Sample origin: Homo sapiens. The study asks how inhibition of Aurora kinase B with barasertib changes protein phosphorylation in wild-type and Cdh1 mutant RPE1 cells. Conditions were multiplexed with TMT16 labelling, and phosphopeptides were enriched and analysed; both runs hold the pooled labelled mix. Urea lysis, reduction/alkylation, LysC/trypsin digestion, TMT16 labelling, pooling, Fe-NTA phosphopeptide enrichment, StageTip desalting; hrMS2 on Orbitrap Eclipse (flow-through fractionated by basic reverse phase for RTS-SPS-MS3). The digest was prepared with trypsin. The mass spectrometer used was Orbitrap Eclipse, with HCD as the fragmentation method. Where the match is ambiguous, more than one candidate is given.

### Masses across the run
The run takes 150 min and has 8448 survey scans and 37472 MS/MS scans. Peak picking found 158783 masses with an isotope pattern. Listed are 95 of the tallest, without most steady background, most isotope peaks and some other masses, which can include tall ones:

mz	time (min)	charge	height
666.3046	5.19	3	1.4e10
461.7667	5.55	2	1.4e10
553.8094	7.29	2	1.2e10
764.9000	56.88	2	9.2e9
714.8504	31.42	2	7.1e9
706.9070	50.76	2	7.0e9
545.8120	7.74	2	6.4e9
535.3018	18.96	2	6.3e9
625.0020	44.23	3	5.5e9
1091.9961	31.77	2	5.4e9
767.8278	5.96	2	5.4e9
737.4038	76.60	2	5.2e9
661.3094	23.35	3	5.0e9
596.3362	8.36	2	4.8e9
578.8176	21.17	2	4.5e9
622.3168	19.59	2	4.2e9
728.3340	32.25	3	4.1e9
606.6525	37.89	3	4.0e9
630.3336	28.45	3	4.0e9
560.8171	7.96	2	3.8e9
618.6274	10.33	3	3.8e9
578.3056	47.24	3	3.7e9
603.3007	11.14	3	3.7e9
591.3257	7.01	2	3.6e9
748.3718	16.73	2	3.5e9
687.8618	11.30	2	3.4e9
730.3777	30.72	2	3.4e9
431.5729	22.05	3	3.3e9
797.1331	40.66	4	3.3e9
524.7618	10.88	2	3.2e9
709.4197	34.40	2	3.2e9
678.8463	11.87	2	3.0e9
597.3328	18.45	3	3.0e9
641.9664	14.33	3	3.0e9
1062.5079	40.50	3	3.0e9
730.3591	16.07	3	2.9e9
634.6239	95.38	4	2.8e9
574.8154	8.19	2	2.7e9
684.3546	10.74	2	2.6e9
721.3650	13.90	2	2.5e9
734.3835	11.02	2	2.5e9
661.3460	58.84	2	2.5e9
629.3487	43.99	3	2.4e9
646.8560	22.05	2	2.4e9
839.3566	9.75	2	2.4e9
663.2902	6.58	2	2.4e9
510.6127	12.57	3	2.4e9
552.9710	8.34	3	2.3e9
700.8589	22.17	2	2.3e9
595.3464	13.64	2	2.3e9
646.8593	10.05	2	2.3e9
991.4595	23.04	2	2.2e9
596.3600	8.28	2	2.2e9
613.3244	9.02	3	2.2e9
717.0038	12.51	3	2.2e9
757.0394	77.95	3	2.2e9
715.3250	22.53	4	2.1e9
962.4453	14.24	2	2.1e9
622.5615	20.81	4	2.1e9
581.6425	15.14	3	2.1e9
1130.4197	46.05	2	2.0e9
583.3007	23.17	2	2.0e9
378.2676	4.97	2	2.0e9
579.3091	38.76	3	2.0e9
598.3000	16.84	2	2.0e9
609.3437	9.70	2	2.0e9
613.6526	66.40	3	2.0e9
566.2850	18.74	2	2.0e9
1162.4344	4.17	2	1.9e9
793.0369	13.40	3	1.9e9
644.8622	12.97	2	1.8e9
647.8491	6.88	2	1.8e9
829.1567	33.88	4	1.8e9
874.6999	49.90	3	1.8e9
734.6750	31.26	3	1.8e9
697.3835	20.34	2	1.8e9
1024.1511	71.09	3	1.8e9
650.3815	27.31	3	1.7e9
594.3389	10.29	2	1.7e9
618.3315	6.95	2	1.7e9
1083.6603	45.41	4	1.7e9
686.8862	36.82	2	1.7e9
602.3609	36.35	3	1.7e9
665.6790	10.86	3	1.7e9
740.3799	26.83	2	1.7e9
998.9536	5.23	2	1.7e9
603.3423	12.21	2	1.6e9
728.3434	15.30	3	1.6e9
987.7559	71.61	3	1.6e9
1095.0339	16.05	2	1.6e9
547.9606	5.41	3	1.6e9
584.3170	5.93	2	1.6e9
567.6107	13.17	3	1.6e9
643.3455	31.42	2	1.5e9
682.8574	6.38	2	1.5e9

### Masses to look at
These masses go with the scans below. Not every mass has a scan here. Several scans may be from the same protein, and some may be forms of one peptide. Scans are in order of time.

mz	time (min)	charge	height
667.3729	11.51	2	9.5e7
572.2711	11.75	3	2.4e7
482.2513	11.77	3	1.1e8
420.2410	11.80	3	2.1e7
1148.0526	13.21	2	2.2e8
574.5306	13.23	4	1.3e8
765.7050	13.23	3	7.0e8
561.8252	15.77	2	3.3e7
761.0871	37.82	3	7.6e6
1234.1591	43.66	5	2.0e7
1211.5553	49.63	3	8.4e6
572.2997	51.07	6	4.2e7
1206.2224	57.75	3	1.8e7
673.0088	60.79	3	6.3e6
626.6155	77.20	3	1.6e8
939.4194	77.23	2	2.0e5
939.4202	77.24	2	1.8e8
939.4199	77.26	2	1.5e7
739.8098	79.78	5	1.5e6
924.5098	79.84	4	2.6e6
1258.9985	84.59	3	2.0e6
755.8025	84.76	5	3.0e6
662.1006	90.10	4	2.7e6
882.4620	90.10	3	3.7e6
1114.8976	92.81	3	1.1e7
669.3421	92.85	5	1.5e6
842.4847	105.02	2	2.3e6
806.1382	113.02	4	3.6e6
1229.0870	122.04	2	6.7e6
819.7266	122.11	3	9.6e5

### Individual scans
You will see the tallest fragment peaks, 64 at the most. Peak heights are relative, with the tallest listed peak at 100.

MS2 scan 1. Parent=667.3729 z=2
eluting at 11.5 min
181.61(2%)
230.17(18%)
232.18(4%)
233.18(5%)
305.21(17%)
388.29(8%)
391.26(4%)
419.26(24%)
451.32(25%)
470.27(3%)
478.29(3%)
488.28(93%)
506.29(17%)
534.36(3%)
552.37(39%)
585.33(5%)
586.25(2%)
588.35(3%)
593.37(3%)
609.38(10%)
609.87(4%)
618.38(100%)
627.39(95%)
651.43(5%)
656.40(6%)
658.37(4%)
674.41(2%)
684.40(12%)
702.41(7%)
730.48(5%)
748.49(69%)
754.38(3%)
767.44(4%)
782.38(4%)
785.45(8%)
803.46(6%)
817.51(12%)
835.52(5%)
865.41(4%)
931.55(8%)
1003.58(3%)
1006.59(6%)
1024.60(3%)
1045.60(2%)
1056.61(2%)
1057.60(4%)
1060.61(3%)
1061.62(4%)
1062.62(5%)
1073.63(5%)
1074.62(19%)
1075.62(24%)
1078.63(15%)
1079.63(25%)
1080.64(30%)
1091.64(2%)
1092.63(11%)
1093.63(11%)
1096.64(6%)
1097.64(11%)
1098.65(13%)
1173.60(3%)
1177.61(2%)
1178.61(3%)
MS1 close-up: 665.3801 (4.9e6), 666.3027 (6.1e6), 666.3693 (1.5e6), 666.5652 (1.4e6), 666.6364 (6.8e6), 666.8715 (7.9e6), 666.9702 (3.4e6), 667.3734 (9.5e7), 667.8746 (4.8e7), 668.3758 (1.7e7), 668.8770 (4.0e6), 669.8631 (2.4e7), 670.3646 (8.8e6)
Putative peptide: [TMTpro]-GGS[Phospho]TVPK[TMTpro]
How sure: toss-up, 60%
Close rivals: [TMTpro]-GGST[Phospho]VPK[TMTpro] [long shot, 25%]; none of these [long shot, 15%]
The peaks do not settle the modification site.
Peak annotations (best match): 451.32 is y1 +K[TMTpro]; 748.49 is y4 +TVP; 419.26 is b2 +[TMTpro]-GG; 586.25 is b3 +S[Phospho]; 730.48 is y4-H2O; 817.51 is y5-H3PO4; 488.28 is b3-H3PO4; 785.45 is b6-H3PO4; 865.41 is b6-H2O; 391.26 is a2; 618.38 is precursor-H3PO4^2; 658.37 is precursor-H2O^2; 305.21 is whole tag

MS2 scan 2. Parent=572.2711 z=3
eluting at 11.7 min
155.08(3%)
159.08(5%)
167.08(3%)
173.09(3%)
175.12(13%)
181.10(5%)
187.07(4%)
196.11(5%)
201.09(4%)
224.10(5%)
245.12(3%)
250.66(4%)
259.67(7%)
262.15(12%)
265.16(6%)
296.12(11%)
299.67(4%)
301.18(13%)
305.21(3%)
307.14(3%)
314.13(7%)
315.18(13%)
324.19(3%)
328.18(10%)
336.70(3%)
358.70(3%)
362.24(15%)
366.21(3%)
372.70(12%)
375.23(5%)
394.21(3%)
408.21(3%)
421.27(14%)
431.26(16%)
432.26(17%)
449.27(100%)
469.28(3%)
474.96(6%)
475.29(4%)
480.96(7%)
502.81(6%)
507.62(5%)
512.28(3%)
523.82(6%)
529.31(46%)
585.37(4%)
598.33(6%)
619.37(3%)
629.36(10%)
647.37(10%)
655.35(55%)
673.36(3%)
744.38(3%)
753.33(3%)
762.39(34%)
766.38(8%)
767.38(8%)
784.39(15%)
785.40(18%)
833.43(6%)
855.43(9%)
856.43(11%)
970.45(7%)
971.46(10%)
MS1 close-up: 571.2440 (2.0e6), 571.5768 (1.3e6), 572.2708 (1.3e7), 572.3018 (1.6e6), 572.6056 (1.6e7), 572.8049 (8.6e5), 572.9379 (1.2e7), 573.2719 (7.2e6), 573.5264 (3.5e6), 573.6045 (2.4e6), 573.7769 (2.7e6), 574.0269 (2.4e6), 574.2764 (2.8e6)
Putative peptide: [TMTpro]-GSPTDAEGS[Phospho]PGLSR
How sure: near certain, 99%
Close rivals: -
Peak annotations: 175.12 is y1 +R; 262.15 is y2 +S; 375.23 is y3 +L; 432.26 is y4 +G; 529.31 is y5 +P; 265.16 is y5^2; 753.33 is y7 +GS[Phospho]; 362.24 is b1 +[TMTpro]-G; 449.27 is b2 +S; 647.37 is b4 +PT; 762.39 is b5 +D; 833.43 is b6 +A; 245.12 is y2-NH3; 512.28 is y5-NH3; 598.33 is y6-H3PO4; 299.67 is y6-H3PO4^2; 655.35 is y7-H3PO4; 328.18 is y7-H3PO4^2; 784.39 is y8-H3PO4; 855.43 is y9-H3PO4; 970.45 is y10-H3PO4; 431.26 is b2-H2O; 629.36 is b4-H2O; 744.38 is b5-H2O; 421.27 is a2; 619.37 is a4; 155.08 is int. PG; 159.08 is int. DA-CO; 173.09 is int. AE-CO; 187.07 is int. DA; 201.09 is int. AE; 296.12 is int. PTD-H2O; 314.13 is int. PTD; 305.21 is whole tag

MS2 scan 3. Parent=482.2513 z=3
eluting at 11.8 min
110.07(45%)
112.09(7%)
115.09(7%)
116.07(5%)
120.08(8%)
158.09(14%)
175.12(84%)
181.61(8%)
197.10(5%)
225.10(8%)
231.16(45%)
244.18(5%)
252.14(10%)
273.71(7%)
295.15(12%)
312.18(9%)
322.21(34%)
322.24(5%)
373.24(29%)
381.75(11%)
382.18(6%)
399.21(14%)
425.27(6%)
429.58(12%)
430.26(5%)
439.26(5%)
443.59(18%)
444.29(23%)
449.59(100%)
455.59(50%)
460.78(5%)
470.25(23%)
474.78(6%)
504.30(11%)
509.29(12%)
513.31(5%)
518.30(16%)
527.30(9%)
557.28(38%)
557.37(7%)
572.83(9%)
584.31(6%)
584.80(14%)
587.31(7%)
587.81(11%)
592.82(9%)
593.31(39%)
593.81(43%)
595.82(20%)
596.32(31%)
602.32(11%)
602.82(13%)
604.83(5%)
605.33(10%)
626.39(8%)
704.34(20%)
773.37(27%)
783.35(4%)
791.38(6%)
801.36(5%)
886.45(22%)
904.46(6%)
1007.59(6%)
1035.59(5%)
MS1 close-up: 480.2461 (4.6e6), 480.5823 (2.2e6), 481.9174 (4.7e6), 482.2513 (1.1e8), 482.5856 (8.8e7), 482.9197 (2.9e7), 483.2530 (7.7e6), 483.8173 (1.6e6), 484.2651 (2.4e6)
Putative peptide: [TMTpro]-RIS[Phospho]FSASHR
How sure: near certain, 99%
Close rivals: -
Peak annotations: 175.12 is y1 +R; 312.18 is y2 +H; 399.21 is y3 +S; 470.25 is y4 +A; 557.28 is y5 +S; 704.34 is y6 +F; 231.16 is b1^2 +[TMTpro]-R; 158.09 is y1-NH3; 295.15 is y2-NH3; 382.18 is y3-NH3; 773.37 is y7-H3PO4; 886.45 is y8-H3PO4; 557.37 is b2-NH3; 322.21 is b3-H3PO4^2; 439.26 is b5-H3PO4^2; 474.78 is b6-H3PO4^2; 1035.59 is b7-H3PO4; 518.30 is b7-H3PO4^2; 449.59 is precursor-H3PO4^3; 197.10 is int. SH-CO; 225.10 is int. SH; 110.07 is imm. H; 112.09 is imm. R-NH3; 120.08 is imm. F

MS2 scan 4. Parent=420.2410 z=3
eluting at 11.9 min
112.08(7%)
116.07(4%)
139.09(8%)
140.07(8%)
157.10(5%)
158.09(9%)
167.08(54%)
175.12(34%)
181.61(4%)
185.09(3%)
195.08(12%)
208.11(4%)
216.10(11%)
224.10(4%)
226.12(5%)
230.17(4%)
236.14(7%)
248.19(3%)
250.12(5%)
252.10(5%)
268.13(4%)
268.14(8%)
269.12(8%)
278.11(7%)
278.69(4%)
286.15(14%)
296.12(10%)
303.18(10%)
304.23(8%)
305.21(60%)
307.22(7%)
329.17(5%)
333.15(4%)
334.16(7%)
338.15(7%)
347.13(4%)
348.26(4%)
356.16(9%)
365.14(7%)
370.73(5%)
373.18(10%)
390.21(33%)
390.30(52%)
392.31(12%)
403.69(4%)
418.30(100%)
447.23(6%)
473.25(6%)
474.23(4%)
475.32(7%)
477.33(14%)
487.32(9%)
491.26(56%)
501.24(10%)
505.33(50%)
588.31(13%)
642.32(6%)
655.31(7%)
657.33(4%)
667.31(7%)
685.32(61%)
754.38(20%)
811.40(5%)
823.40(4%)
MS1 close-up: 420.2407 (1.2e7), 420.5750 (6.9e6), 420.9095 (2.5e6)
Putative peptide: unassigned

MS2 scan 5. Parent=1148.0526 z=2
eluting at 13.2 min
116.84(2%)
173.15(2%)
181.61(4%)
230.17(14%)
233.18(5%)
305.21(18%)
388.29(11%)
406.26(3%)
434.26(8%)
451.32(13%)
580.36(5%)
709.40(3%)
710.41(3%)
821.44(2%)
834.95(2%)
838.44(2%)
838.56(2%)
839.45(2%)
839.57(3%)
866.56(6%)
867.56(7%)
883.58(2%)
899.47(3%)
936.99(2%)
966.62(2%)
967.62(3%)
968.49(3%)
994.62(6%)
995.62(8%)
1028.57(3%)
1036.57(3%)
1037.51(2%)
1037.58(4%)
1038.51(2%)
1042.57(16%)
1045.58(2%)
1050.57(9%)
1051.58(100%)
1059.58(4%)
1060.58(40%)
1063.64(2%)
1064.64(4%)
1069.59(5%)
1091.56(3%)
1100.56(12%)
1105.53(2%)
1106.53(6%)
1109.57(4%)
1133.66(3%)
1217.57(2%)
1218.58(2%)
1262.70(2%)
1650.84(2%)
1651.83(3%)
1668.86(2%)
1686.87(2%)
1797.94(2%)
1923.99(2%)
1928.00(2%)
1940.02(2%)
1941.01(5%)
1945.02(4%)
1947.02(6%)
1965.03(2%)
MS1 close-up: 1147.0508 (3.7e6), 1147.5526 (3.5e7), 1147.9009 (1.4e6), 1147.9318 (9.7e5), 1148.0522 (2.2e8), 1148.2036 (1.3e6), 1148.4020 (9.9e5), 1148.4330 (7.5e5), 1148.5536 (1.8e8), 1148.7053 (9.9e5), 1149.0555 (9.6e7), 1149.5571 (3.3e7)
Putative peptide: [TMTpro]-EK[TMTpro]QS[Phospho]S[Phospho]EEEEK[TMTpro]
How sure: very likely, 90%
Close rivals: -
Peak annotations: 451.32 is y1 +K[TMTpro]; 580.36 is y2 +E; 709.40 is y3 +E; 838.44 is y4 +E; 434.26 is b1 +[TMTpro]-E; 866.56 is b2 +K[TMTpro]; 994.62 is b3 +Q; 1063.64 is b4-H3PO4; 406.26 is a1; 838.56 is a2; 966.62 is a3; 305.21 is whole tag

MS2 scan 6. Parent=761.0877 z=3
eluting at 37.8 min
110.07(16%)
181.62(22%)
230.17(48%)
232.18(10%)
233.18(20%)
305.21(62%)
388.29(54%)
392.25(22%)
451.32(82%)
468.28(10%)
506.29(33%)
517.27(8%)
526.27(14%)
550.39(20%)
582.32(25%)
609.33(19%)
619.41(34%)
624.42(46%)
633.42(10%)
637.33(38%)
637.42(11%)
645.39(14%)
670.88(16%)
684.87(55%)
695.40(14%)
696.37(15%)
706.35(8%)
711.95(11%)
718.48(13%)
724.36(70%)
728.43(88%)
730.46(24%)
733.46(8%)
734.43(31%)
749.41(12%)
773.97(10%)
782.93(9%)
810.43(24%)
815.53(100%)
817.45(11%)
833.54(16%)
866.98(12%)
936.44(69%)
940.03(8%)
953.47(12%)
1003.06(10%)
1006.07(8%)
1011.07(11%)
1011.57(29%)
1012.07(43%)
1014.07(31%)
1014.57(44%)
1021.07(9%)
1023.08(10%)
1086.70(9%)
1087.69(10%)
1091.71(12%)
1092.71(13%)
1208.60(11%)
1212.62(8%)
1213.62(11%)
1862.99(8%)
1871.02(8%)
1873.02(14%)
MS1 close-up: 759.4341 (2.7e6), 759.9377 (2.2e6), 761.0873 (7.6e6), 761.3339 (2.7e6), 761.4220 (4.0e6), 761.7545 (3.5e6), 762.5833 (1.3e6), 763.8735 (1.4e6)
Putative peptide: [TMTpro]-SNMSPDK[TMTpro]PVS[Phospho]VK[TMTpro]
How sure: near certain, 99%
Close rivals: -
Peak annotations: 451.32 is y1 +K[TMTpro]; 550.39 is y2 +V; 392.25 is b1 +[TMTpro]-S; 506.29 is b2 +N; 637.33 is b3 +M; 724.36 is b4 +S; 936.44 is b6 +PD; 684.87 is b7^2 +K[TMTpro]; 782.93 is b9^2 +PV; 619.41 is y3-H3PO4; 718.48 is y4-H3PO4; 815.53 is y5-H3PO4; 624.42 is y6-H3PO4^2; 730.46 is y8-H3PO4^2; 773.97 is y9-H3PO4^2; 706.35 is b4-H2O; 817.45 is b10-H3PO4^2; 866.98 is b11-H3PO4^2; 609.33 is a3; 696.37 is a4; 728.43 is precursor-H3PO4^3; 645.39 is int. PDK[TMTpro]; 305.21 is whole tag

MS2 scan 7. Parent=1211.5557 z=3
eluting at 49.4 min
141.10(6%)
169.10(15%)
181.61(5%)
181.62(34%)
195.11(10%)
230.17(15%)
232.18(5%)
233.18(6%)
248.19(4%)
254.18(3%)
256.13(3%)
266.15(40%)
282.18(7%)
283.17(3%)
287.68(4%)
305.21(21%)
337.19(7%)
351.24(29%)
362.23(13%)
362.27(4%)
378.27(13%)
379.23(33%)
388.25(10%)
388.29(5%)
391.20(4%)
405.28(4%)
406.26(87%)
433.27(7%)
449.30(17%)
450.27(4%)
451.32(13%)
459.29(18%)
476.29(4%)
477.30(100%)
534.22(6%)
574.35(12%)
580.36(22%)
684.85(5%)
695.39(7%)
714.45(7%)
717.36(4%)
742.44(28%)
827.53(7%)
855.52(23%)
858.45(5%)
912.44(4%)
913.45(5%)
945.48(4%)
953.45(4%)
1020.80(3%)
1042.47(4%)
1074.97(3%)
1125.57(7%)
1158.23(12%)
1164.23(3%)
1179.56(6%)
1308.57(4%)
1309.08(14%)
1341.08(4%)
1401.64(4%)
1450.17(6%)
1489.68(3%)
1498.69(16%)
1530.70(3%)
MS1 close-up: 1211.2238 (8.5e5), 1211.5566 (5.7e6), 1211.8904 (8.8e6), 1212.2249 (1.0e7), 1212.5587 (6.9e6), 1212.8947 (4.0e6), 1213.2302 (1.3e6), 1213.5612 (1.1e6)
Putative peptide: [TMTpro]-TAPPALPT[Phospho]GYDSEEEEESRPM[Oxidation]SYDEK[TMTpro]
How sure: long shot, 25%
Close rivals: [TMTpro]-TAPPALPTGYDS[Phospho]EEEEESRPM[Oxidation]SYDEK[TMTpro] [long shot, 25%]; [TMTpro]-TAPPALPTGYDSEEEEES[Phospho]RPM[Oxidation]SYDEK[TMTpro] [long shot, 25%]; [TMTpro]-TAPPALPTGY[Phospho]DSEEEEESRPM[Oxidation]SYDEK[TMTpro] [long shot, 15%]
The peaks do not settle the modification site.
Peak annotations (best match): 451.32 is y1 +K[TMTpro]; 580.36 is y2 +E; 695.39 is y3 +D; 858.45 is y4 +Y; 945.48 is y5 +S; 406.26 is b1 +[TMTpro]-T; 477.30 is b2 +A; 574.35 is b3 +P; 742.44 is b5 +PA; 855.52 is b6 +L; 1125.57 is y7-CH4SO; 459.29 is b2-H2O; 378.27 is a1; 449.30 is a2; 714.45 is a5; 827.53 is a6; 141.10 is int. AP-CO; 169.10 is int. AP; 195.11 is int. PP; 266.15 is int. APP; 282.18 is int. PAL; 337.19 is int. APPA; 379.23 is int. PPAL; 305.21 is whole tag

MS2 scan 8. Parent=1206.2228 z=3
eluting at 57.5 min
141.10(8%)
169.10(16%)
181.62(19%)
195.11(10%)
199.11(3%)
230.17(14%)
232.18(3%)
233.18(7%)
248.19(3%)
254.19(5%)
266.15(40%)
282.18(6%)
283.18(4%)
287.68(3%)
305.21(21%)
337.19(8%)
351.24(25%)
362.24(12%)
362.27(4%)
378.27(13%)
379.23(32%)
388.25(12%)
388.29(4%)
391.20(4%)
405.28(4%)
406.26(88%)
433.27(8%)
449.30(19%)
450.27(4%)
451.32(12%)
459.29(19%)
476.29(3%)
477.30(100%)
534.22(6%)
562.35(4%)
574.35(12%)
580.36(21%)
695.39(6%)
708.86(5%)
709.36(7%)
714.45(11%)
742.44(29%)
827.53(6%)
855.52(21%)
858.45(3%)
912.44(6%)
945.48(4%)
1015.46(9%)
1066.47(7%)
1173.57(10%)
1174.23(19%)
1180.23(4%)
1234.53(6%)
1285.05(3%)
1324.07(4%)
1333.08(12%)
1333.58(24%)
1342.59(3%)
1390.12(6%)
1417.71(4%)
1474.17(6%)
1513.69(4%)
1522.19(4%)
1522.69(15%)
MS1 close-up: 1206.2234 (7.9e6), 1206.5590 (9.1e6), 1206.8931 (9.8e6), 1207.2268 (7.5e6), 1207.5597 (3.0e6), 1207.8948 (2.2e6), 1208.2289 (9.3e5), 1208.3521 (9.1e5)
Putative peptide: [TMTpro]-TAPPALPT[Phospho]GYDSEEEEESRPMSYDEK[TMTpro]
How sure: long shot, 35%
Close rivals: [TMTpro]-TAPPALPTGYDS[Phospho]EEEEESRPMSYDEK[TMTpro] [long shot, 30%]; [TMTpro]-TAPPALPTGY[Phospho]DSEEEEESRPMSYDEK[TMTpro] [long shot, 15%]; [TMTpro]-TAPPALPTGYDSEEEEES[Phospho]RPMSYDEK[TMTpro] [long shot, 10%]
The peaks do not settle the modification site.
Peak annotations (best match): 451.32 is y1 +K[TMTpro]; 580.36 is y2 +E; 695.39 is y3 +D; 858.45 is y4 +Y; 945.48 is y5 +S; 1173.57 is y7 +PM; 708.86 is y9^2 +SR; 406.26 is b1 +[TMTpro]-T; 477.30 is b2 +A; 574.35 is b3 +P; 742.44 is b5 +PA; 855.52 is b6 +L; 562.35 is y2-H2O; 1066.47 is y15-NH3^2; 459.29 is b2-H2O; 378.27 is a1; 449.30 is a2; 714.45 is a5; 827.53 is a6; 141.10 is int. AP-CO; 169.10 is int. AP; 195.11 is int. PP; 266.15 is int. APP; 282.18 is int. PAL; 337.19 is int. APPA; 379.23 is int. PPAL; 305.21 is whole tag; 709.36 is y9^2 isotope

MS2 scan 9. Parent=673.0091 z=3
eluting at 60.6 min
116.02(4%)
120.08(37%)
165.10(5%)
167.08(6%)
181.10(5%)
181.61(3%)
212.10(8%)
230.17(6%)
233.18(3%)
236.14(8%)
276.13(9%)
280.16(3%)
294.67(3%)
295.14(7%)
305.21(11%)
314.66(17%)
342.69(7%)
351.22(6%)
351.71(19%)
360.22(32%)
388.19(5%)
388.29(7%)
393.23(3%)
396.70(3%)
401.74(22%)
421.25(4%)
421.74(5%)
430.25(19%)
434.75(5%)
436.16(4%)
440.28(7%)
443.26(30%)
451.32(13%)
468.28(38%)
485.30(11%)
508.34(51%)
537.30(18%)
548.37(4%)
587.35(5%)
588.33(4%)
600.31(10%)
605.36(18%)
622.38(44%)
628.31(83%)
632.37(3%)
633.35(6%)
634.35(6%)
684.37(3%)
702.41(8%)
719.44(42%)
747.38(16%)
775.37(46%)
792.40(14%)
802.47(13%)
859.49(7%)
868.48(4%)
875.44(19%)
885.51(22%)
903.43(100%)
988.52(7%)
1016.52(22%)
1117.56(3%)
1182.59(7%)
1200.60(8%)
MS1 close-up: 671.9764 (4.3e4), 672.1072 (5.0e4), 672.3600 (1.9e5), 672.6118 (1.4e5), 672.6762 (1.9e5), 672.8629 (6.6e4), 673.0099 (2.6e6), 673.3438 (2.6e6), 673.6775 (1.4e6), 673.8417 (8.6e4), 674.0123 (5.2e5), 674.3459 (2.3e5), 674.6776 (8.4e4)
Putative peptide: [TMTpro]-YC[Carbamidomethyl]FQITT[Phospho]PNGK[TMTpro]
How sure: near certain, 99%
Close rivals: -
Peak annotations: 451.32 is y1 +K[TMTpro]; 508.34 is y2 +G; 622.38 is y3 +N; 719.44 is y4 +P; 360.22 is y4^2; 468.28 is b1 +[TMTpro]-Y; 628.31 is b2 +C[Carbamidomethyl]; 775.37 is b3 +F; 903.43 is b4 +Q; 1016.52 is b5 +I; 1117.56 is b6 +T; 605.36 is y3-NH3; 702.41 is y4-NH3; 351.71 is y4-NH3^2; 802.47 is y5-H3PO4; 401.74 is y5-H3PO4^2; 1200.60 is b7-H3PO4; 440.28 is a1; 600.31 is a2; 747.38 is a3; 875.44 is a4; 988.52 is a5; 212.10 is int. PN; 276.13 is int. FQ; 436.16 is int. C[Carbamidomethyl]FQ; 120.08 is imm. F; 305.21 is whole tag

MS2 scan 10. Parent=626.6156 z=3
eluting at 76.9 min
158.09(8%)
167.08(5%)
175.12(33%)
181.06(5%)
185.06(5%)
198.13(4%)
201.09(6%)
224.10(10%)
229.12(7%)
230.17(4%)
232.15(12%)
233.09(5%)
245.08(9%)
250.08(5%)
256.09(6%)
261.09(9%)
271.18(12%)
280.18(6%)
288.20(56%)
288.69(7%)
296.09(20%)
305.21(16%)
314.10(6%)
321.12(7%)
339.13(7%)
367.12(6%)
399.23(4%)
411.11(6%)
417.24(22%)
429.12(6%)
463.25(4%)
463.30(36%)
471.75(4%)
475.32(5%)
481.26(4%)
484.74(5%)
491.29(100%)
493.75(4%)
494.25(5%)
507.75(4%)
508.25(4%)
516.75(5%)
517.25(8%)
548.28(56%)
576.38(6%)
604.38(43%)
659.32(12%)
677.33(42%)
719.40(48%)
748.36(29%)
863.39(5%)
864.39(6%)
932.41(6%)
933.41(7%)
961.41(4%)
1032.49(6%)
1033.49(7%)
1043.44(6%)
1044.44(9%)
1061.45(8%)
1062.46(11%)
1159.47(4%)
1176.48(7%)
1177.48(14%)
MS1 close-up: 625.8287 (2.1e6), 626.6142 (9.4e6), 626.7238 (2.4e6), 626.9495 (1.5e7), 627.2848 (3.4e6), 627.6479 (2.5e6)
Putative peptide: [TMTpro]-WLDES[Phospho]DAEMELR
How sure: near certain, 99%
Close rivals: -
Peak annotations: 175.12 is y1 +R; 288.20 is y2 +L; 417.24 is y3 +E; 548.28 is y4 +M; 677.33 is y5 +E; 748.36 is y6 +A; 863.39 is y7 +D; 491.29 is b1 +[TMTpro]-W; 604.38 is b2 +L; 719.40 is b3 +D; 158.09 is y1-NH3; 271.18 is y2-NH3; 399.23 is y3-H2O; 659.32 is y5-H2O; 932.41 is y8-H3PO4; 1061.45 is y9-H3PO4; 1176.48 is y10-H3PO4; 1032.49 is b6-H3PO4; 463.30 is a1; 576.38 is a2; 201.09 is int. AE; 229.12 is int. LD; 233.09 is int. EM-CO; 245.08 is int. DE; 261.09 is int. EM; 305.21 is whole tag; 1033.49 is b6-H3PO4 isotope

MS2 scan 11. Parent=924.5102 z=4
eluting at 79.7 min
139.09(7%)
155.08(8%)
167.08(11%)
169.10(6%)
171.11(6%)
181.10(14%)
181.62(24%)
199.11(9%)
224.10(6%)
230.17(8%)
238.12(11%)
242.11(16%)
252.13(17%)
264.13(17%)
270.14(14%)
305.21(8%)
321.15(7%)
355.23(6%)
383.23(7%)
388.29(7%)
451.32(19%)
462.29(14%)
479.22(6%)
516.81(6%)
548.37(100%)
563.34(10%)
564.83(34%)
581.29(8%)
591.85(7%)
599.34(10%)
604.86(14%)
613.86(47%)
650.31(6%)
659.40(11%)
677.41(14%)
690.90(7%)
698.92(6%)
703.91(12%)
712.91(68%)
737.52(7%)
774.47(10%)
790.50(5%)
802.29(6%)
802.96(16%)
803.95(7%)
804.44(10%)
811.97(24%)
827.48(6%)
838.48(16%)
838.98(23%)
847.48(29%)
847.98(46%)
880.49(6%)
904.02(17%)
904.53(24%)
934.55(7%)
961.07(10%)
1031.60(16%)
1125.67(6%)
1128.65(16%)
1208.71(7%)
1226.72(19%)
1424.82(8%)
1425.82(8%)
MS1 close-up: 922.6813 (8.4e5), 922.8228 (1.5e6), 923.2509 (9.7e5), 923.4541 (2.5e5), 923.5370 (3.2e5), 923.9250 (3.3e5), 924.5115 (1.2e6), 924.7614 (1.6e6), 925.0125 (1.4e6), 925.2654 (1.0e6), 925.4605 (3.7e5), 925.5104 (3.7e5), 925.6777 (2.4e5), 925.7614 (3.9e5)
Putative peptide: [TMTpro]-K[TMTpro]ADTTTPTPTAILAPGSPAS[Phospho]PPGSLEPK[TMTpro]
How sure: likely, 80%
Close rivals: [TMTpro]-K[TMTpro]ADTTTPTPTAILAPGS[Phospho]PASPPGSLEPK[TMTpro] [long shot, 20%]
The peaks do not settle the modification site.
Peak annotations (best match): 451.32 is y1 +K[TMTpro]; 548.37 is y2 +P; 677.41 is y3 +E; 790.50 is y4 +L; 934.55 is y6 +GS; 1031.60 is y7 +P; 1128.65 is y8 +P; 564.83 is y8^2; 737.52 is b1 +[TMTpro]-K[TMTpro]; 462.29 is b3^2 +AD; 1125.67 is b5 +TT; 563.34 is b5^2; 1226.72 is b6 +T; 613.86 is b6^2; 1424.82 is b8 +PT; 712.91 is b8^2; 811.97 is b10^2 +PT; 847.48 is b11^2 +A; 904.02 is b12^2 +I; 659.40 is y3-H2O; 599.34 is y9-H3PO4^2; 1208.71 is b6-H2O; 604.86 is b6-H2O^2; 703.91 is b8-H2O^2; 802.96 is b10-H2O^2; 838.48 is b11-H2O^2; 155.08 is int. PG; 169.10 is int. AP; 171.11 is int. TP-CO; 181.10 is int. TP-H2O; 199.11 is int. TP; 224.10 is int. PGS-H2O; 242.11 is int. PGS; 252.13 is int. PPG; 270.14 is int. PTA; 383.23 is int. PTAI; 581.29 is int. PPGSLE; 305.21 is whole tag; 838.98 is b11-H2O^2 isotope; 847.98 is b11^2 isotope; 904.53 is b12^2 isotope; 1425.82 is b8 isotope

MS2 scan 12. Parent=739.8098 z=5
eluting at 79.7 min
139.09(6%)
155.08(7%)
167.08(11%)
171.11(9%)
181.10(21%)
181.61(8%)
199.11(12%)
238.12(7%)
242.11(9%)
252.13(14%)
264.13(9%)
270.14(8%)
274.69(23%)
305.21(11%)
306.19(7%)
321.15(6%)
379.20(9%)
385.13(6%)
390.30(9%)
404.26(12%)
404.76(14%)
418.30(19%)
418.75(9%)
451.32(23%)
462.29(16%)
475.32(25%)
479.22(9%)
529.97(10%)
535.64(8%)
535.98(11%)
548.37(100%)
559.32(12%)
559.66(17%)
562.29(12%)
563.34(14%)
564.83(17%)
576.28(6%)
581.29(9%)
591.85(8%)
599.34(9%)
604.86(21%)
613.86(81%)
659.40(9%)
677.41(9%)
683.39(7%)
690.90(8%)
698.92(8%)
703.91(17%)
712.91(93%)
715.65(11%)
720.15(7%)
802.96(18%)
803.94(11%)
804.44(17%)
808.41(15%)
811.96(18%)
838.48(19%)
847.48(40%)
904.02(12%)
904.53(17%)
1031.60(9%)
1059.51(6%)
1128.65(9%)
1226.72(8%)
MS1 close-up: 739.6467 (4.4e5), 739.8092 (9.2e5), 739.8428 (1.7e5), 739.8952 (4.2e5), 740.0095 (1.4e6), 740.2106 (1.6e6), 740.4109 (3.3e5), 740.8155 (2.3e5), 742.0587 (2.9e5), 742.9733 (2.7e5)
Putative peptide: [TMTpro]-K[TMTpro]ADTTTPTPTAILAPGSPAS[Phospho]PPGSLEPK[TMTpro]
How sure: very likely, 95%
Close rivals: [TMTpro]-K[TMTpro]ADTTTPTPTAILAPGS[Phospho]PASPPGSLEPK[TMTpro] [long shot, 5%]
The peaks do not settle the modification site.
Peak annotations (best match): 451.32 is y1 +K[TMTpro]; 548.37 is y2 +P; 274.69 is y2^2; 677.41 is y3 +E; 1031.60 is y7; 1128.65 is y8 +P; 564.83 is y8^2; 462.29 is b3^2 +[TMTpro]-K[TMTpro]AD; 563.34 is b5^2 +TT; 1226.72 is b6 +T; 613.86 is b6^2; 712.91 is b8^2 +PT; 811.96 is b10^2 +PT; 847.48 is b11^2 +A; 904.02 is b12^2 +I; 659.40 is y3-H2O; 599.34 is y9-H3PO4^2; 683.39 is y11-H3PO4^2; 803.94 is y14-H3PO4^2; 604.86 is b6-H2O^2; 703.91 is b8-H2O^2; 802.96 is b10-H2O^2; 838.48 is b11-H2O^2; 155.08 is int. PG; 171.11 is int. TP-CO; 181.10 is int. TP-H2O; 199.11 is int. TP; 242.11 is int. PGS; 252.13 is int. PPG; 270.14 is int. PTA; 581.29 is int. PPGSLE; 305.21 is whole tag; 804.44 is y14-H3PO4^2 isotope; 904.53 is b12^2 isotope

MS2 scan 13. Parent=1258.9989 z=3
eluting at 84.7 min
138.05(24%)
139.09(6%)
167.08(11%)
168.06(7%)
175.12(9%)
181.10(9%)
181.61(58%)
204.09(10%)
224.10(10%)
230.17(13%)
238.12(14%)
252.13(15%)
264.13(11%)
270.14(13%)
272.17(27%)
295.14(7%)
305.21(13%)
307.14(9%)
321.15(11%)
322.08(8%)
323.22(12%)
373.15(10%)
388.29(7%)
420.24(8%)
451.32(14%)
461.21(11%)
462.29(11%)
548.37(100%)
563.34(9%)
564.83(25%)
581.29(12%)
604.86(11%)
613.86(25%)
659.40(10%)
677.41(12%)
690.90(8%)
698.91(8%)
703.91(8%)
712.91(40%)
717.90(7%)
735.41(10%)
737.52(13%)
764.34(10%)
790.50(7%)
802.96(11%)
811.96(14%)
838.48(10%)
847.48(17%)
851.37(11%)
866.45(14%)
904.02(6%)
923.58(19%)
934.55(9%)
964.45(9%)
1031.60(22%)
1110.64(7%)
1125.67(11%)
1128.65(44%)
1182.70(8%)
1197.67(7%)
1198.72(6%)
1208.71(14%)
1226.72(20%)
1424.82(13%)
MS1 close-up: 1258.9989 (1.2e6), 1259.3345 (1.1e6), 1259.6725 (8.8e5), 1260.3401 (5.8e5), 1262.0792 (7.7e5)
Against scan 12, the neutral mass is about 79.96 Da heavier. The peaks in common include scan 12's b11^2, b12^2, y1, y2, y3, y7, y8 and y8^2.
Putative peptide: [TMTpro]-K[TMTpro]ADTTTPTPTAILAPGS[Phospho]PAS[Phospho]PPGSLEPK[TMTpro]
How sure: near certain, 98%
Close rivals: -
Peak annotations: 451.32 is y1 +K[TMTpro]; 548.37 is y2 +P; 677.41 is y3 +E; 790.50 is y4 +L; 934.55 is y6 +GS; 1031.60 is y7 +P; 1128.65 is y8 +P; 564.83 is y8^2; 737.52 is b1 +[TMTpro]-K[TMTpro]; 923.58 is b3 +AD; 462.29 is b3^2; 1125.67 is b5 +TT; 563.34 is b5^2; 1226.72 is b6 +T; 613.86 is b6^2; 1424.82 is b8 +PT; 712.91 is b8^2; 811.96 is b10^2 +PT; 847.48 is b11^2 +A; 904.02 is b12^2 +I; 659.40 is y3-H2O; 1110.64 is y8-H2O; 1197.67 is y9-H3PO4; 1208.71 is b6-H2O; 604.86 is b6-H2O^2; 703.91 is b8-H2O^2; 802.96 is b10-H2O^2; 838.48 is b11-H2O^2; 1198.72 is a6; 252.13 is int. PPG; 270.14 is int. PTA; 322.08 is int. PGS[Phospho]; 581.29 is int. PPGSLE; 305.21 is whole tag

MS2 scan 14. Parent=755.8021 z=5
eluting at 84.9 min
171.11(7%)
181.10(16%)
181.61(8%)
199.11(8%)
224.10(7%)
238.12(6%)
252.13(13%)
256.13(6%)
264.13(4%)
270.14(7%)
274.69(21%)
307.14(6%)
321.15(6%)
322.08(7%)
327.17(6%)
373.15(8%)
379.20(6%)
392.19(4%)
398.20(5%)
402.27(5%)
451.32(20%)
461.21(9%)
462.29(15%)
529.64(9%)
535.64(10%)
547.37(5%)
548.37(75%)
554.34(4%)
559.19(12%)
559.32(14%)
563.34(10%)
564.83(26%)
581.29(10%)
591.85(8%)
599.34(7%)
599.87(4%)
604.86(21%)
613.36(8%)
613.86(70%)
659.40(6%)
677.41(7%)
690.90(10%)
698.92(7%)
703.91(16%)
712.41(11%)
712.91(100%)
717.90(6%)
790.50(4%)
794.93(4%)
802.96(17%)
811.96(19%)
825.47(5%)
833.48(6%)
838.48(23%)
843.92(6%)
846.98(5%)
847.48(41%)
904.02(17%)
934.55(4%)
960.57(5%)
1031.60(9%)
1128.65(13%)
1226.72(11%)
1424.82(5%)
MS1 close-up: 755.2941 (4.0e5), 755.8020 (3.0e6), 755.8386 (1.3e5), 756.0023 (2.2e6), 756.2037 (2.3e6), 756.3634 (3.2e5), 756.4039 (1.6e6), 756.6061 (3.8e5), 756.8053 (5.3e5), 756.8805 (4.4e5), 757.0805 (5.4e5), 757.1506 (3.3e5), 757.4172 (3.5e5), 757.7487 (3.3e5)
Same neutral mass as scan 13, in a different charge state and at about the same time. Recurring here: scan 13's y1, y2, y3, y4, y6, y7, y8 and y8^2.
Putative peptide: [TMTpro]-K[TMTpro]ADTTTPTPTAILAPGS[Phospho]PAS[Phospho]PPGSLEPK[TMTpro]
How sure: near certain, 99%
Close rivals: -
Peak annotations: 451.32 is y1 +K[TMTpro]; 548.37 is y2 +P; 274.69 is y2^2; 677.41 is y3 +E; 790.50 is y4 +L; 934.55 is y6 +GS; 1031.60 is y7 +P; 1128.65 is y8 +P; 564.83 is y8^2; 462.29 is b3^2 +[TMTpro]-K[TMTpro]AD; 563.34 is b5^2 +TT; 1226.72 is b6 +T; 613.86 is b6^2; 1424.82 is b8 +PT; 712.91 is b8^2; 811.96 is b10^2 +PT; 847.48 is b11^2 +A; 904.02 is b12^2 +I; 960.57 is b13^2 +L; 659.40 is y3-H2O; 599.34 is y9-H3PO4^2; 843.92 is y14-H3PO4^2; 554.34 is b5-H2O^2; 604.86 is b6-H2O^2; 703.91 is b8-H2O^2; 802.96 is b10-H2O^2; 838.48 is b11-H2O^2; 171.11 is int. TP-CO; 181.10 is int. TP-H2O; 199.11 is int. TP; 252.13 is int. PPG; 270.14 is int. PTA; 322.08 is int. PGS[Phospho]; 581.29 is int. PPGSLE

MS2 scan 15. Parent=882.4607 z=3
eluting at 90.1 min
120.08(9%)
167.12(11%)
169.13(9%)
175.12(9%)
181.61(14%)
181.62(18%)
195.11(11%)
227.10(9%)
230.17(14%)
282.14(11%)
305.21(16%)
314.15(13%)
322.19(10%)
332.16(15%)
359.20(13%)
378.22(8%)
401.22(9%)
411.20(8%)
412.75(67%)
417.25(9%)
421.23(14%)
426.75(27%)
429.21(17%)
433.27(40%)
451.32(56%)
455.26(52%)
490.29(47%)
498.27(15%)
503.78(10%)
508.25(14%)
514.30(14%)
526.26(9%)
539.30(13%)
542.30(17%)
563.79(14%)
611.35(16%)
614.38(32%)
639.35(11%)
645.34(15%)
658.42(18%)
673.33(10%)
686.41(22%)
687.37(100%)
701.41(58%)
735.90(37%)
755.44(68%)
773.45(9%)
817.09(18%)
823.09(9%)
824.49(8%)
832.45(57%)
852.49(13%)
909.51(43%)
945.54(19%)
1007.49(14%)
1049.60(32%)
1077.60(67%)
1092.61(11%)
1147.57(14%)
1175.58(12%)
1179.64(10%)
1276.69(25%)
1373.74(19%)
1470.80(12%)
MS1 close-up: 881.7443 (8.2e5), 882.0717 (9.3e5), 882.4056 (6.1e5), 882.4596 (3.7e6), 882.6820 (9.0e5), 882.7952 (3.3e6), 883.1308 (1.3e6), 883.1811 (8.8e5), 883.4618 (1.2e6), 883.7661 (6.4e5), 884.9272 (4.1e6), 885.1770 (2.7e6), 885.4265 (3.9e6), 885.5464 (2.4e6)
Putative peptide: [TMTpro]-QGPVS[Phospho]PGPAPPPSFIMSYK[TMTpro]
How sure: near certain, 99%
Close rivals: -
Peak annotations: 451.32 is y1 +K[TMTpro]; 614.38 is y2 +Y; 701.41 is y3 +S; 832.45 is y4 +M; 945.54 is y5 +I; 1092.61 is y6 +F; 1179.64 is y7 +S; 1276.69 is y8 +P; 1373.74 is y9 +P; 687.37 is y9^2; 1470.80 is y10 +P; 735.90 is y10^2; 433.27 is b1 +[TMTpro]-Q; 490.29 is b2 +G; 686.41 is b4 +PV; 1007.49 is b7 +S[Phospho]PG; 1175.58 is b9 +PA; 755.44 is b5-H3PO4; 852.49 is b6-H3PO4; 909.51 is b7-H3PO4; 1077.60 is b9-H3PO4; 658.42 is a4; 1147.57 is a9; 167.12 is int. PP-CO; 195.11 is int. PP; 282.14 is int. PPS; 314.15 is int. PSF-H2O; 332.16 is int. PSF; 429.21 is int. PPSF; 526.26 is int. PPPSF; 542.30 is int. PPSFI; 639.35 is int. PPPSFI; 673.33 is int. PPSFIM; 120.08 is imm. F; 305.21 is whole tag

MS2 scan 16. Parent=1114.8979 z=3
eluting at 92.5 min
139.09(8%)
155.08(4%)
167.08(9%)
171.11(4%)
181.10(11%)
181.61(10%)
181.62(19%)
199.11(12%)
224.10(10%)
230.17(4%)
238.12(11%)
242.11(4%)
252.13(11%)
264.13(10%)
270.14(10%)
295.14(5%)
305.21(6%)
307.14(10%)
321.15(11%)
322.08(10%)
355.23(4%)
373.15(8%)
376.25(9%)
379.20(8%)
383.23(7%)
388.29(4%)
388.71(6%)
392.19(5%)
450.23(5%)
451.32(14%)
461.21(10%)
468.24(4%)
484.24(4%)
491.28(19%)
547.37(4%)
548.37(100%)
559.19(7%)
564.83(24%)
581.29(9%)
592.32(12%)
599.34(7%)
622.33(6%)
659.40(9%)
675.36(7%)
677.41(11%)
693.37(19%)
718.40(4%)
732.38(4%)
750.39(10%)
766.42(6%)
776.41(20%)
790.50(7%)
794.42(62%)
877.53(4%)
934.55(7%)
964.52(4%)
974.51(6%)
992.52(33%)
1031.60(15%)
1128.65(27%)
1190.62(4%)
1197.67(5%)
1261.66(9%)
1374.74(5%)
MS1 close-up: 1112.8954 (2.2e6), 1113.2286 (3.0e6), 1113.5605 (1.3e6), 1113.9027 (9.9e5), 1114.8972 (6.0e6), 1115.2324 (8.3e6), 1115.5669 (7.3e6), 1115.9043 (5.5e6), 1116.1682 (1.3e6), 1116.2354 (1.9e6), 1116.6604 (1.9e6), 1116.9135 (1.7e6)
Against scan 12, the neutral mass is about 352.34 Da lighter. Shared peaks include scan 12's y1, y2, y3, y7, y8 and y8^2.
Putative peptide: [TMTpro]-ADTTTPTPTAILAPGS[Phospho]PAS[Phospho]PPGSLEPK[TMTpro]
How sure: near certain, 99%
Close rivals: -
Peak annotations: 451.32 is y1 +K[TMTpro]; 548.37 is y2 +P; 677.41 is y3 +E; 790.50 is y4 +L; 877.53 is y5 +S; 934.55 is y6 +G; 1031.60 is y7 +P; 1128.65 is y8 +P; 564.83 is y8^2; 732.38 is y11^2 +PAS[Phospho]; 376.25 is b1 +[TMTpro]-A; 491.28 is b2 +D; 592.32 is b3 +T; 693.37 is b4 +T; 794.42 is b5 +T; 992.52 is b7 +PT; 1190.62 is b9 +PT; 1261.66 is b10 +A; 1374.74 is b11 +I; 659.40 is y3-H2O; 1197.67 is y9-H3PO4; 599.34 is y9-H3PO4^2; 675.36 is b4-H2O; 776.41 is b5-H2O; 974.51 is b7-H2O; 766.42 is a5; 964.52 is a7; 155.08 is int. PG; 171.11 is int. TP-CO; 181.10 is int. TP-H2O; 199.11 is int. TP; 224.10 is int. PGS-H2O; 242.11 is int. PGS; 252.13 is int. PPG; 270.14 is int. PTA; 322.08 is int. PGS[Phospho]; 383.23 is int. PTAI; 468.24 is int. PTPTA; 484.24 is int. PGSLE; 581.29 is int. PPGSLE; 305.21 is whole tag

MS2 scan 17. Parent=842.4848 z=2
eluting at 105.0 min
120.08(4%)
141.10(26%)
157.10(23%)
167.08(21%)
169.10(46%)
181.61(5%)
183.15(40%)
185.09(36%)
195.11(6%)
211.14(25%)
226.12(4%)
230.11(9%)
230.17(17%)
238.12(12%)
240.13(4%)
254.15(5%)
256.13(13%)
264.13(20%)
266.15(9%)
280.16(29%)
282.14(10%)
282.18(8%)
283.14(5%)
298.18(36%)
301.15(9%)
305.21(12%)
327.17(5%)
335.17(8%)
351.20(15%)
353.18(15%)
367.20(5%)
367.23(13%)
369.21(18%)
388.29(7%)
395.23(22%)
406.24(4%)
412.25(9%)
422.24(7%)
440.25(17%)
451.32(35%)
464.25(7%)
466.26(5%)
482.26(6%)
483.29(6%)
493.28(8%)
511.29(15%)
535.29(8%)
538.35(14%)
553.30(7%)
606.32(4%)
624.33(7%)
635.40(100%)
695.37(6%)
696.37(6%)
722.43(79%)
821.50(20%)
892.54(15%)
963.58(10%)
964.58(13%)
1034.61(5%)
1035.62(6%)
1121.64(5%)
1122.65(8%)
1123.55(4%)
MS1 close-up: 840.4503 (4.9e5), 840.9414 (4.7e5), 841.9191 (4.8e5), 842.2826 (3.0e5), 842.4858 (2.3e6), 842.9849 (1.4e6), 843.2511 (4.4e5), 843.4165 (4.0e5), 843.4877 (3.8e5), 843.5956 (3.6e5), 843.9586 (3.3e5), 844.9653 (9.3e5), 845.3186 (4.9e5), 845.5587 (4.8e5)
Putative peptide: unknown

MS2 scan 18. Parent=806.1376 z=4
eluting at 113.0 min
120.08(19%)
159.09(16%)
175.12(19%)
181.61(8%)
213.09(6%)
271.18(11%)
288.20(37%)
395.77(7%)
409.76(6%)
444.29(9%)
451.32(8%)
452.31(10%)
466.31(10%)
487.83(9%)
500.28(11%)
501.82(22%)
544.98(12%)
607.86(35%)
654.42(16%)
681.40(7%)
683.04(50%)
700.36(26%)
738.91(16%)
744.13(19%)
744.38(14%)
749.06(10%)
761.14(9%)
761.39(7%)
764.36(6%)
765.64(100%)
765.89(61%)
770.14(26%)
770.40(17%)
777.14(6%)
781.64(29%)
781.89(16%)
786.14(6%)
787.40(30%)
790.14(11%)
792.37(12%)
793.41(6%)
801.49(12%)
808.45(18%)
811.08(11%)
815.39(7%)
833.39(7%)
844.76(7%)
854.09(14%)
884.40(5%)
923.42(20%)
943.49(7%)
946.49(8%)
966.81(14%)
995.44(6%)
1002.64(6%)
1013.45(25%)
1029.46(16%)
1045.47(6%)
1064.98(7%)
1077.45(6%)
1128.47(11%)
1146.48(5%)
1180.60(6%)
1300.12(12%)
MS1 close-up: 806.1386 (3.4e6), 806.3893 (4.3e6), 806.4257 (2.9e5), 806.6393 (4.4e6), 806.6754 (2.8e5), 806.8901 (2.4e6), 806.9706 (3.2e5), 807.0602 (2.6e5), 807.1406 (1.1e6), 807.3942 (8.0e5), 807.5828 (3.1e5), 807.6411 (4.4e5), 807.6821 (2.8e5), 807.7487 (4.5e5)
Putative peptide: [TMTpro]-RPLFLAPDFDRWLDES[Phospho]DAEM[Oxidation]ELR
How sure: near certain, 99%
Close rivals: -
Peak annotations: 175.12 is y1 +R; 288.20 is y2 +L; 764.36 is y6; 409.76 is b4^2; 466.31 is b5^2 +L; 1002.64 is b6 +A; 501.82 is b6^2; 607.86 is b8^2 +PD; 681.40 is b9^2 +F; 738.91 is b10^2 +D; 544.98 is b11^3 +R; 683.04 is b14^3 +WLD; 271.18 is y2-NH3; 500.28 is y4-CH4SO; 700.36 is y6-CH4SO; 815.39 is y7-CH4SO; 1077.45 is y9-H3PO4; 654.42 is b3-NH3; 801.49 is b4-NH3; 808.45 is b11-NH3^2; 1180.60 is b17-H3PO4^2; 781.64 is precursor-H3PO4^4; 790.14 is precursor-CH4SO^4; 120.08 is imm. F; 159.09 is imm. W; 781.89 is precursor-H3PO4^4 isotope

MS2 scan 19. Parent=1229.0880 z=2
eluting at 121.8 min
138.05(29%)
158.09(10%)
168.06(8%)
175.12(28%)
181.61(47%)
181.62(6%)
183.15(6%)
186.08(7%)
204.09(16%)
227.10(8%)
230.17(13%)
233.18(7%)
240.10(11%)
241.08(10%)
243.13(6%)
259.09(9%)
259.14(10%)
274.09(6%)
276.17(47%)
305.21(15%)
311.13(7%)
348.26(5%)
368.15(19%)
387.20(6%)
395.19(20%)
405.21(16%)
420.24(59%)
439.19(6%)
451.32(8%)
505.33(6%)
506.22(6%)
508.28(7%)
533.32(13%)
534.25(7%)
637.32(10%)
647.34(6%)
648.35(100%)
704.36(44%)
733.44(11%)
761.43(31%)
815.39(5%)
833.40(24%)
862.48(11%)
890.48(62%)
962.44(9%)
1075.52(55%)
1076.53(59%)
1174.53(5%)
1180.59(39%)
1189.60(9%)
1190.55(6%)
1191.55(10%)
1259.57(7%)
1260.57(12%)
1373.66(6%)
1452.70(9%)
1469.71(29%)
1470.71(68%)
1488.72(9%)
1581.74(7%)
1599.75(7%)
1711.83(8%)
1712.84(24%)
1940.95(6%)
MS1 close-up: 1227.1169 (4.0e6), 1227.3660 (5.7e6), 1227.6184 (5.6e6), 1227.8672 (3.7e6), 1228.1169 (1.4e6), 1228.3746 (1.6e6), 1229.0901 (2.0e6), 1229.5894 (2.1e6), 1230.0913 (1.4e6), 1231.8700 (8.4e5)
Putative peptide: [TMTpro]-DLDLEPLS[Phospho]DLEEGLEETR
How sure: near certain, 99%
Close rivals: -
Peak annotations: 175.12 is y1 +R; 276.17 is y2 +T; 405.21 is y3 +E; 534.25 is y4 +E; 647.34 is y5 +L; 704.36 is y6 +G; 833.40 is y7 +E; 962.44 is y8 +E; 1075.52 is y9 +L; 1190.55 is y10 +D; 420.24 is b1 +[TMTpro]-D; 533.32 is b2 +L; 648.35 is b3 +D; 761.43 is b4 +L; 890.48 is b5 +E; 158.09 is y1-NH3; 259.14 is y2-NH3; 387.20 is y3-H2O; 815.39 is y7-H2O; 1259.57 is y11-H3PO4; 1469.71 is y13-H3PO4; 1711.83 is y15-H3PO4; 1712.84 is b13-H3PO4; 505.33 is a2; 733.44 is a4; 862.48 is a5; 227.10 is int. EP; 241.08 is int. EE-H2O; 243.13 is int. LE; 259.09 is int. EE; 305.21 is whole tag; 1076.53 is y9 isotope

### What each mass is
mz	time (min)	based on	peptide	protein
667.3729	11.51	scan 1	[TMTpro]-GGS[Phospho]TVPK[TMTpro] (site uncertain)	SLC39A7
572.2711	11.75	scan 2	[TMTpro]-GSPTDAEGS[Phospho]PGLSR	ARHGEF40
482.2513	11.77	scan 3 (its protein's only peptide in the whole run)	[TMTpro]-RIS[Phospho]FSASHR	PTS (rests on one peptide)
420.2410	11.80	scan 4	unassigned	-
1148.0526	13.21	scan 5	[TMTpro]-EK[TMTpro]QS[Phospho]S[Phospho]EEEEK[TMTpro]	SLC39A7
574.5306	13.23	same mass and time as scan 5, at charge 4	[TMTpro]-EK[TMTpro]QS[Phospho]S[Phospho]EEEEK[TMTpro]	SLC39A7
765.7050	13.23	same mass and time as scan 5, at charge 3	[TMTpro]-EK[TMTpro]QS[Phospho]S[Phospho]EEEEK[TMTpro]	SLC39A7
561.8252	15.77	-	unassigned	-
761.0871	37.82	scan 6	[TMTpro]-SNMSPDK[TMTpro]PVS[Phospho]VK[TMTpro]	a variant or close relative of SLC4A7
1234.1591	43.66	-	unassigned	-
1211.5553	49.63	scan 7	[TMTpro]-TAPPALPT[Phospho]GYDSEEEEESRPM[Oxidation]SYDEK[TMTpro] (site uncertain)	BRD2
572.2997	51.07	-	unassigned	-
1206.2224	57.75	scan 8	[TMTpro]-TAPPALPT[Phospho]GYDSEEEEESRPMSYDEK[TMTpro] (site uncertain)	BRD2
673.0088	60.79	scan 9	[TMTpro]-YC[Carbamidomethyl]FQITT[Phospho]PNGK[TMTpro]	APPL2
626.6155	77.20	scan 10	[TMTpro]-WLDES[Phospho]DAEMELR	HACD3
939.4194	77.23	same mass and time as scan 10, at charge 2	[TMTpro]-WLDES[Phospho]DAEMELR	HACD3
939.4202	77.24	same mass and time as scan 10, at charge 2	[TMTpro]-WLDES[Phospho]DAEMELR	HACD3
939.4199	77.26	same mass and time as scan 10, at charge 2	[TMTpro]-WLDES[Phospho]DAEMELR	HACD3
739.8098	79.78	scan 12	[TMTpro]-K[TMTpro]ADTTTPTPTAILAPGSPAS[Phospho]PPGSLEPK[TMTpro] (site uncertain)	BRD2
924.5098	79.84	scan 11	[TMTpro]-K[TMTpro]ADTTTPTPTAILAPGSPAS[Phospho]PPGSLEPK[TMTpro] (site uncertain)	BRD2
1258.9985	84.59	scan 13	[TMTpro]-K[TMTpro]ADTTTPTPTAILAPGS[Phospho]PAS[Phospho]PPGSLEPK[TMTpro]	BRD2
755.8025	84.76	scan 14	[TMTpro]-K[TMTpro]ADTTTPTPTAILAPGS[Phospho]PAS[Phospho]PPGSLEPK[TMTpro]	BRD2
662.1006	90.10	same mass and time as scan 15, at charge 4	[TMTpro]-QGPVS[Phospho]PGPAPPPSFIMSYK[TMTpro]	KDM5A
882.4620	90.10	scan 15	[TMTpro]-QGPVS[Phospho]PGPAPPPSFIMSYK[TMTpro]	KDM5A
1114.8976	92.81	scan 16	[TMTpro]-ADTTTPTPTAILAPGS[Phospho]PAS[Phospho]PPGSLEPK[TMTpro]	BRD2
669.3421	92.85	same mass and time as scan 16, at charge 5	[TMTpro]-ADTTTPTPTAILAPGS[Phospho]PAS[Phospho]PPGSLEPK[TMTpro]	BRD2
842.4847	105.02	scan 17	unassigned	-
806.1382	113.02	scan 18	[TMTpro]-RPLFLAPDFDRWLDES[Phospho]DAEM[Oxidation]ELR	HACD3
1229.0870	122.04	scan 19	[TMTpro]-DLDLEPLS[Phospho]DLEEGLEETR	KDM5A
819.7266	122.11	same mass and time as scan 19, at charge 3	[TMTpro]-DLDLEPLS[Phospho]DLEEGLEETR	KDM5A

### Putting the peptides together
- Scans 1 and 5: 2 peptides of Zinc transporter SLC39A7 (SLC39A7, Q92504). These scans cover residues 272-281 and 291-297 of its 469 residues.
- Scans 7, 8, 11, 12, 13, 14 and 16: 3 peptides of Bromodomain-containing protein 2 (BRD2, P25440). These scans cover residues 282-309 and 622-647 of its 801 residues.
- Scans 10 and 18: 2 peptides of Very-long-chain (3R)-3-hydroxyacyl-CoA dehydratase 3 (HACD3, Q9P035). These scans cover residues 99-121 of its 362 residues.
- Scans 15 and 19: 2 peptides of Lysine-specific demethylase 5A (KDM5A, P29375). These scans cover residues 1104-1121 and 1662-1680 of its 1690 residues.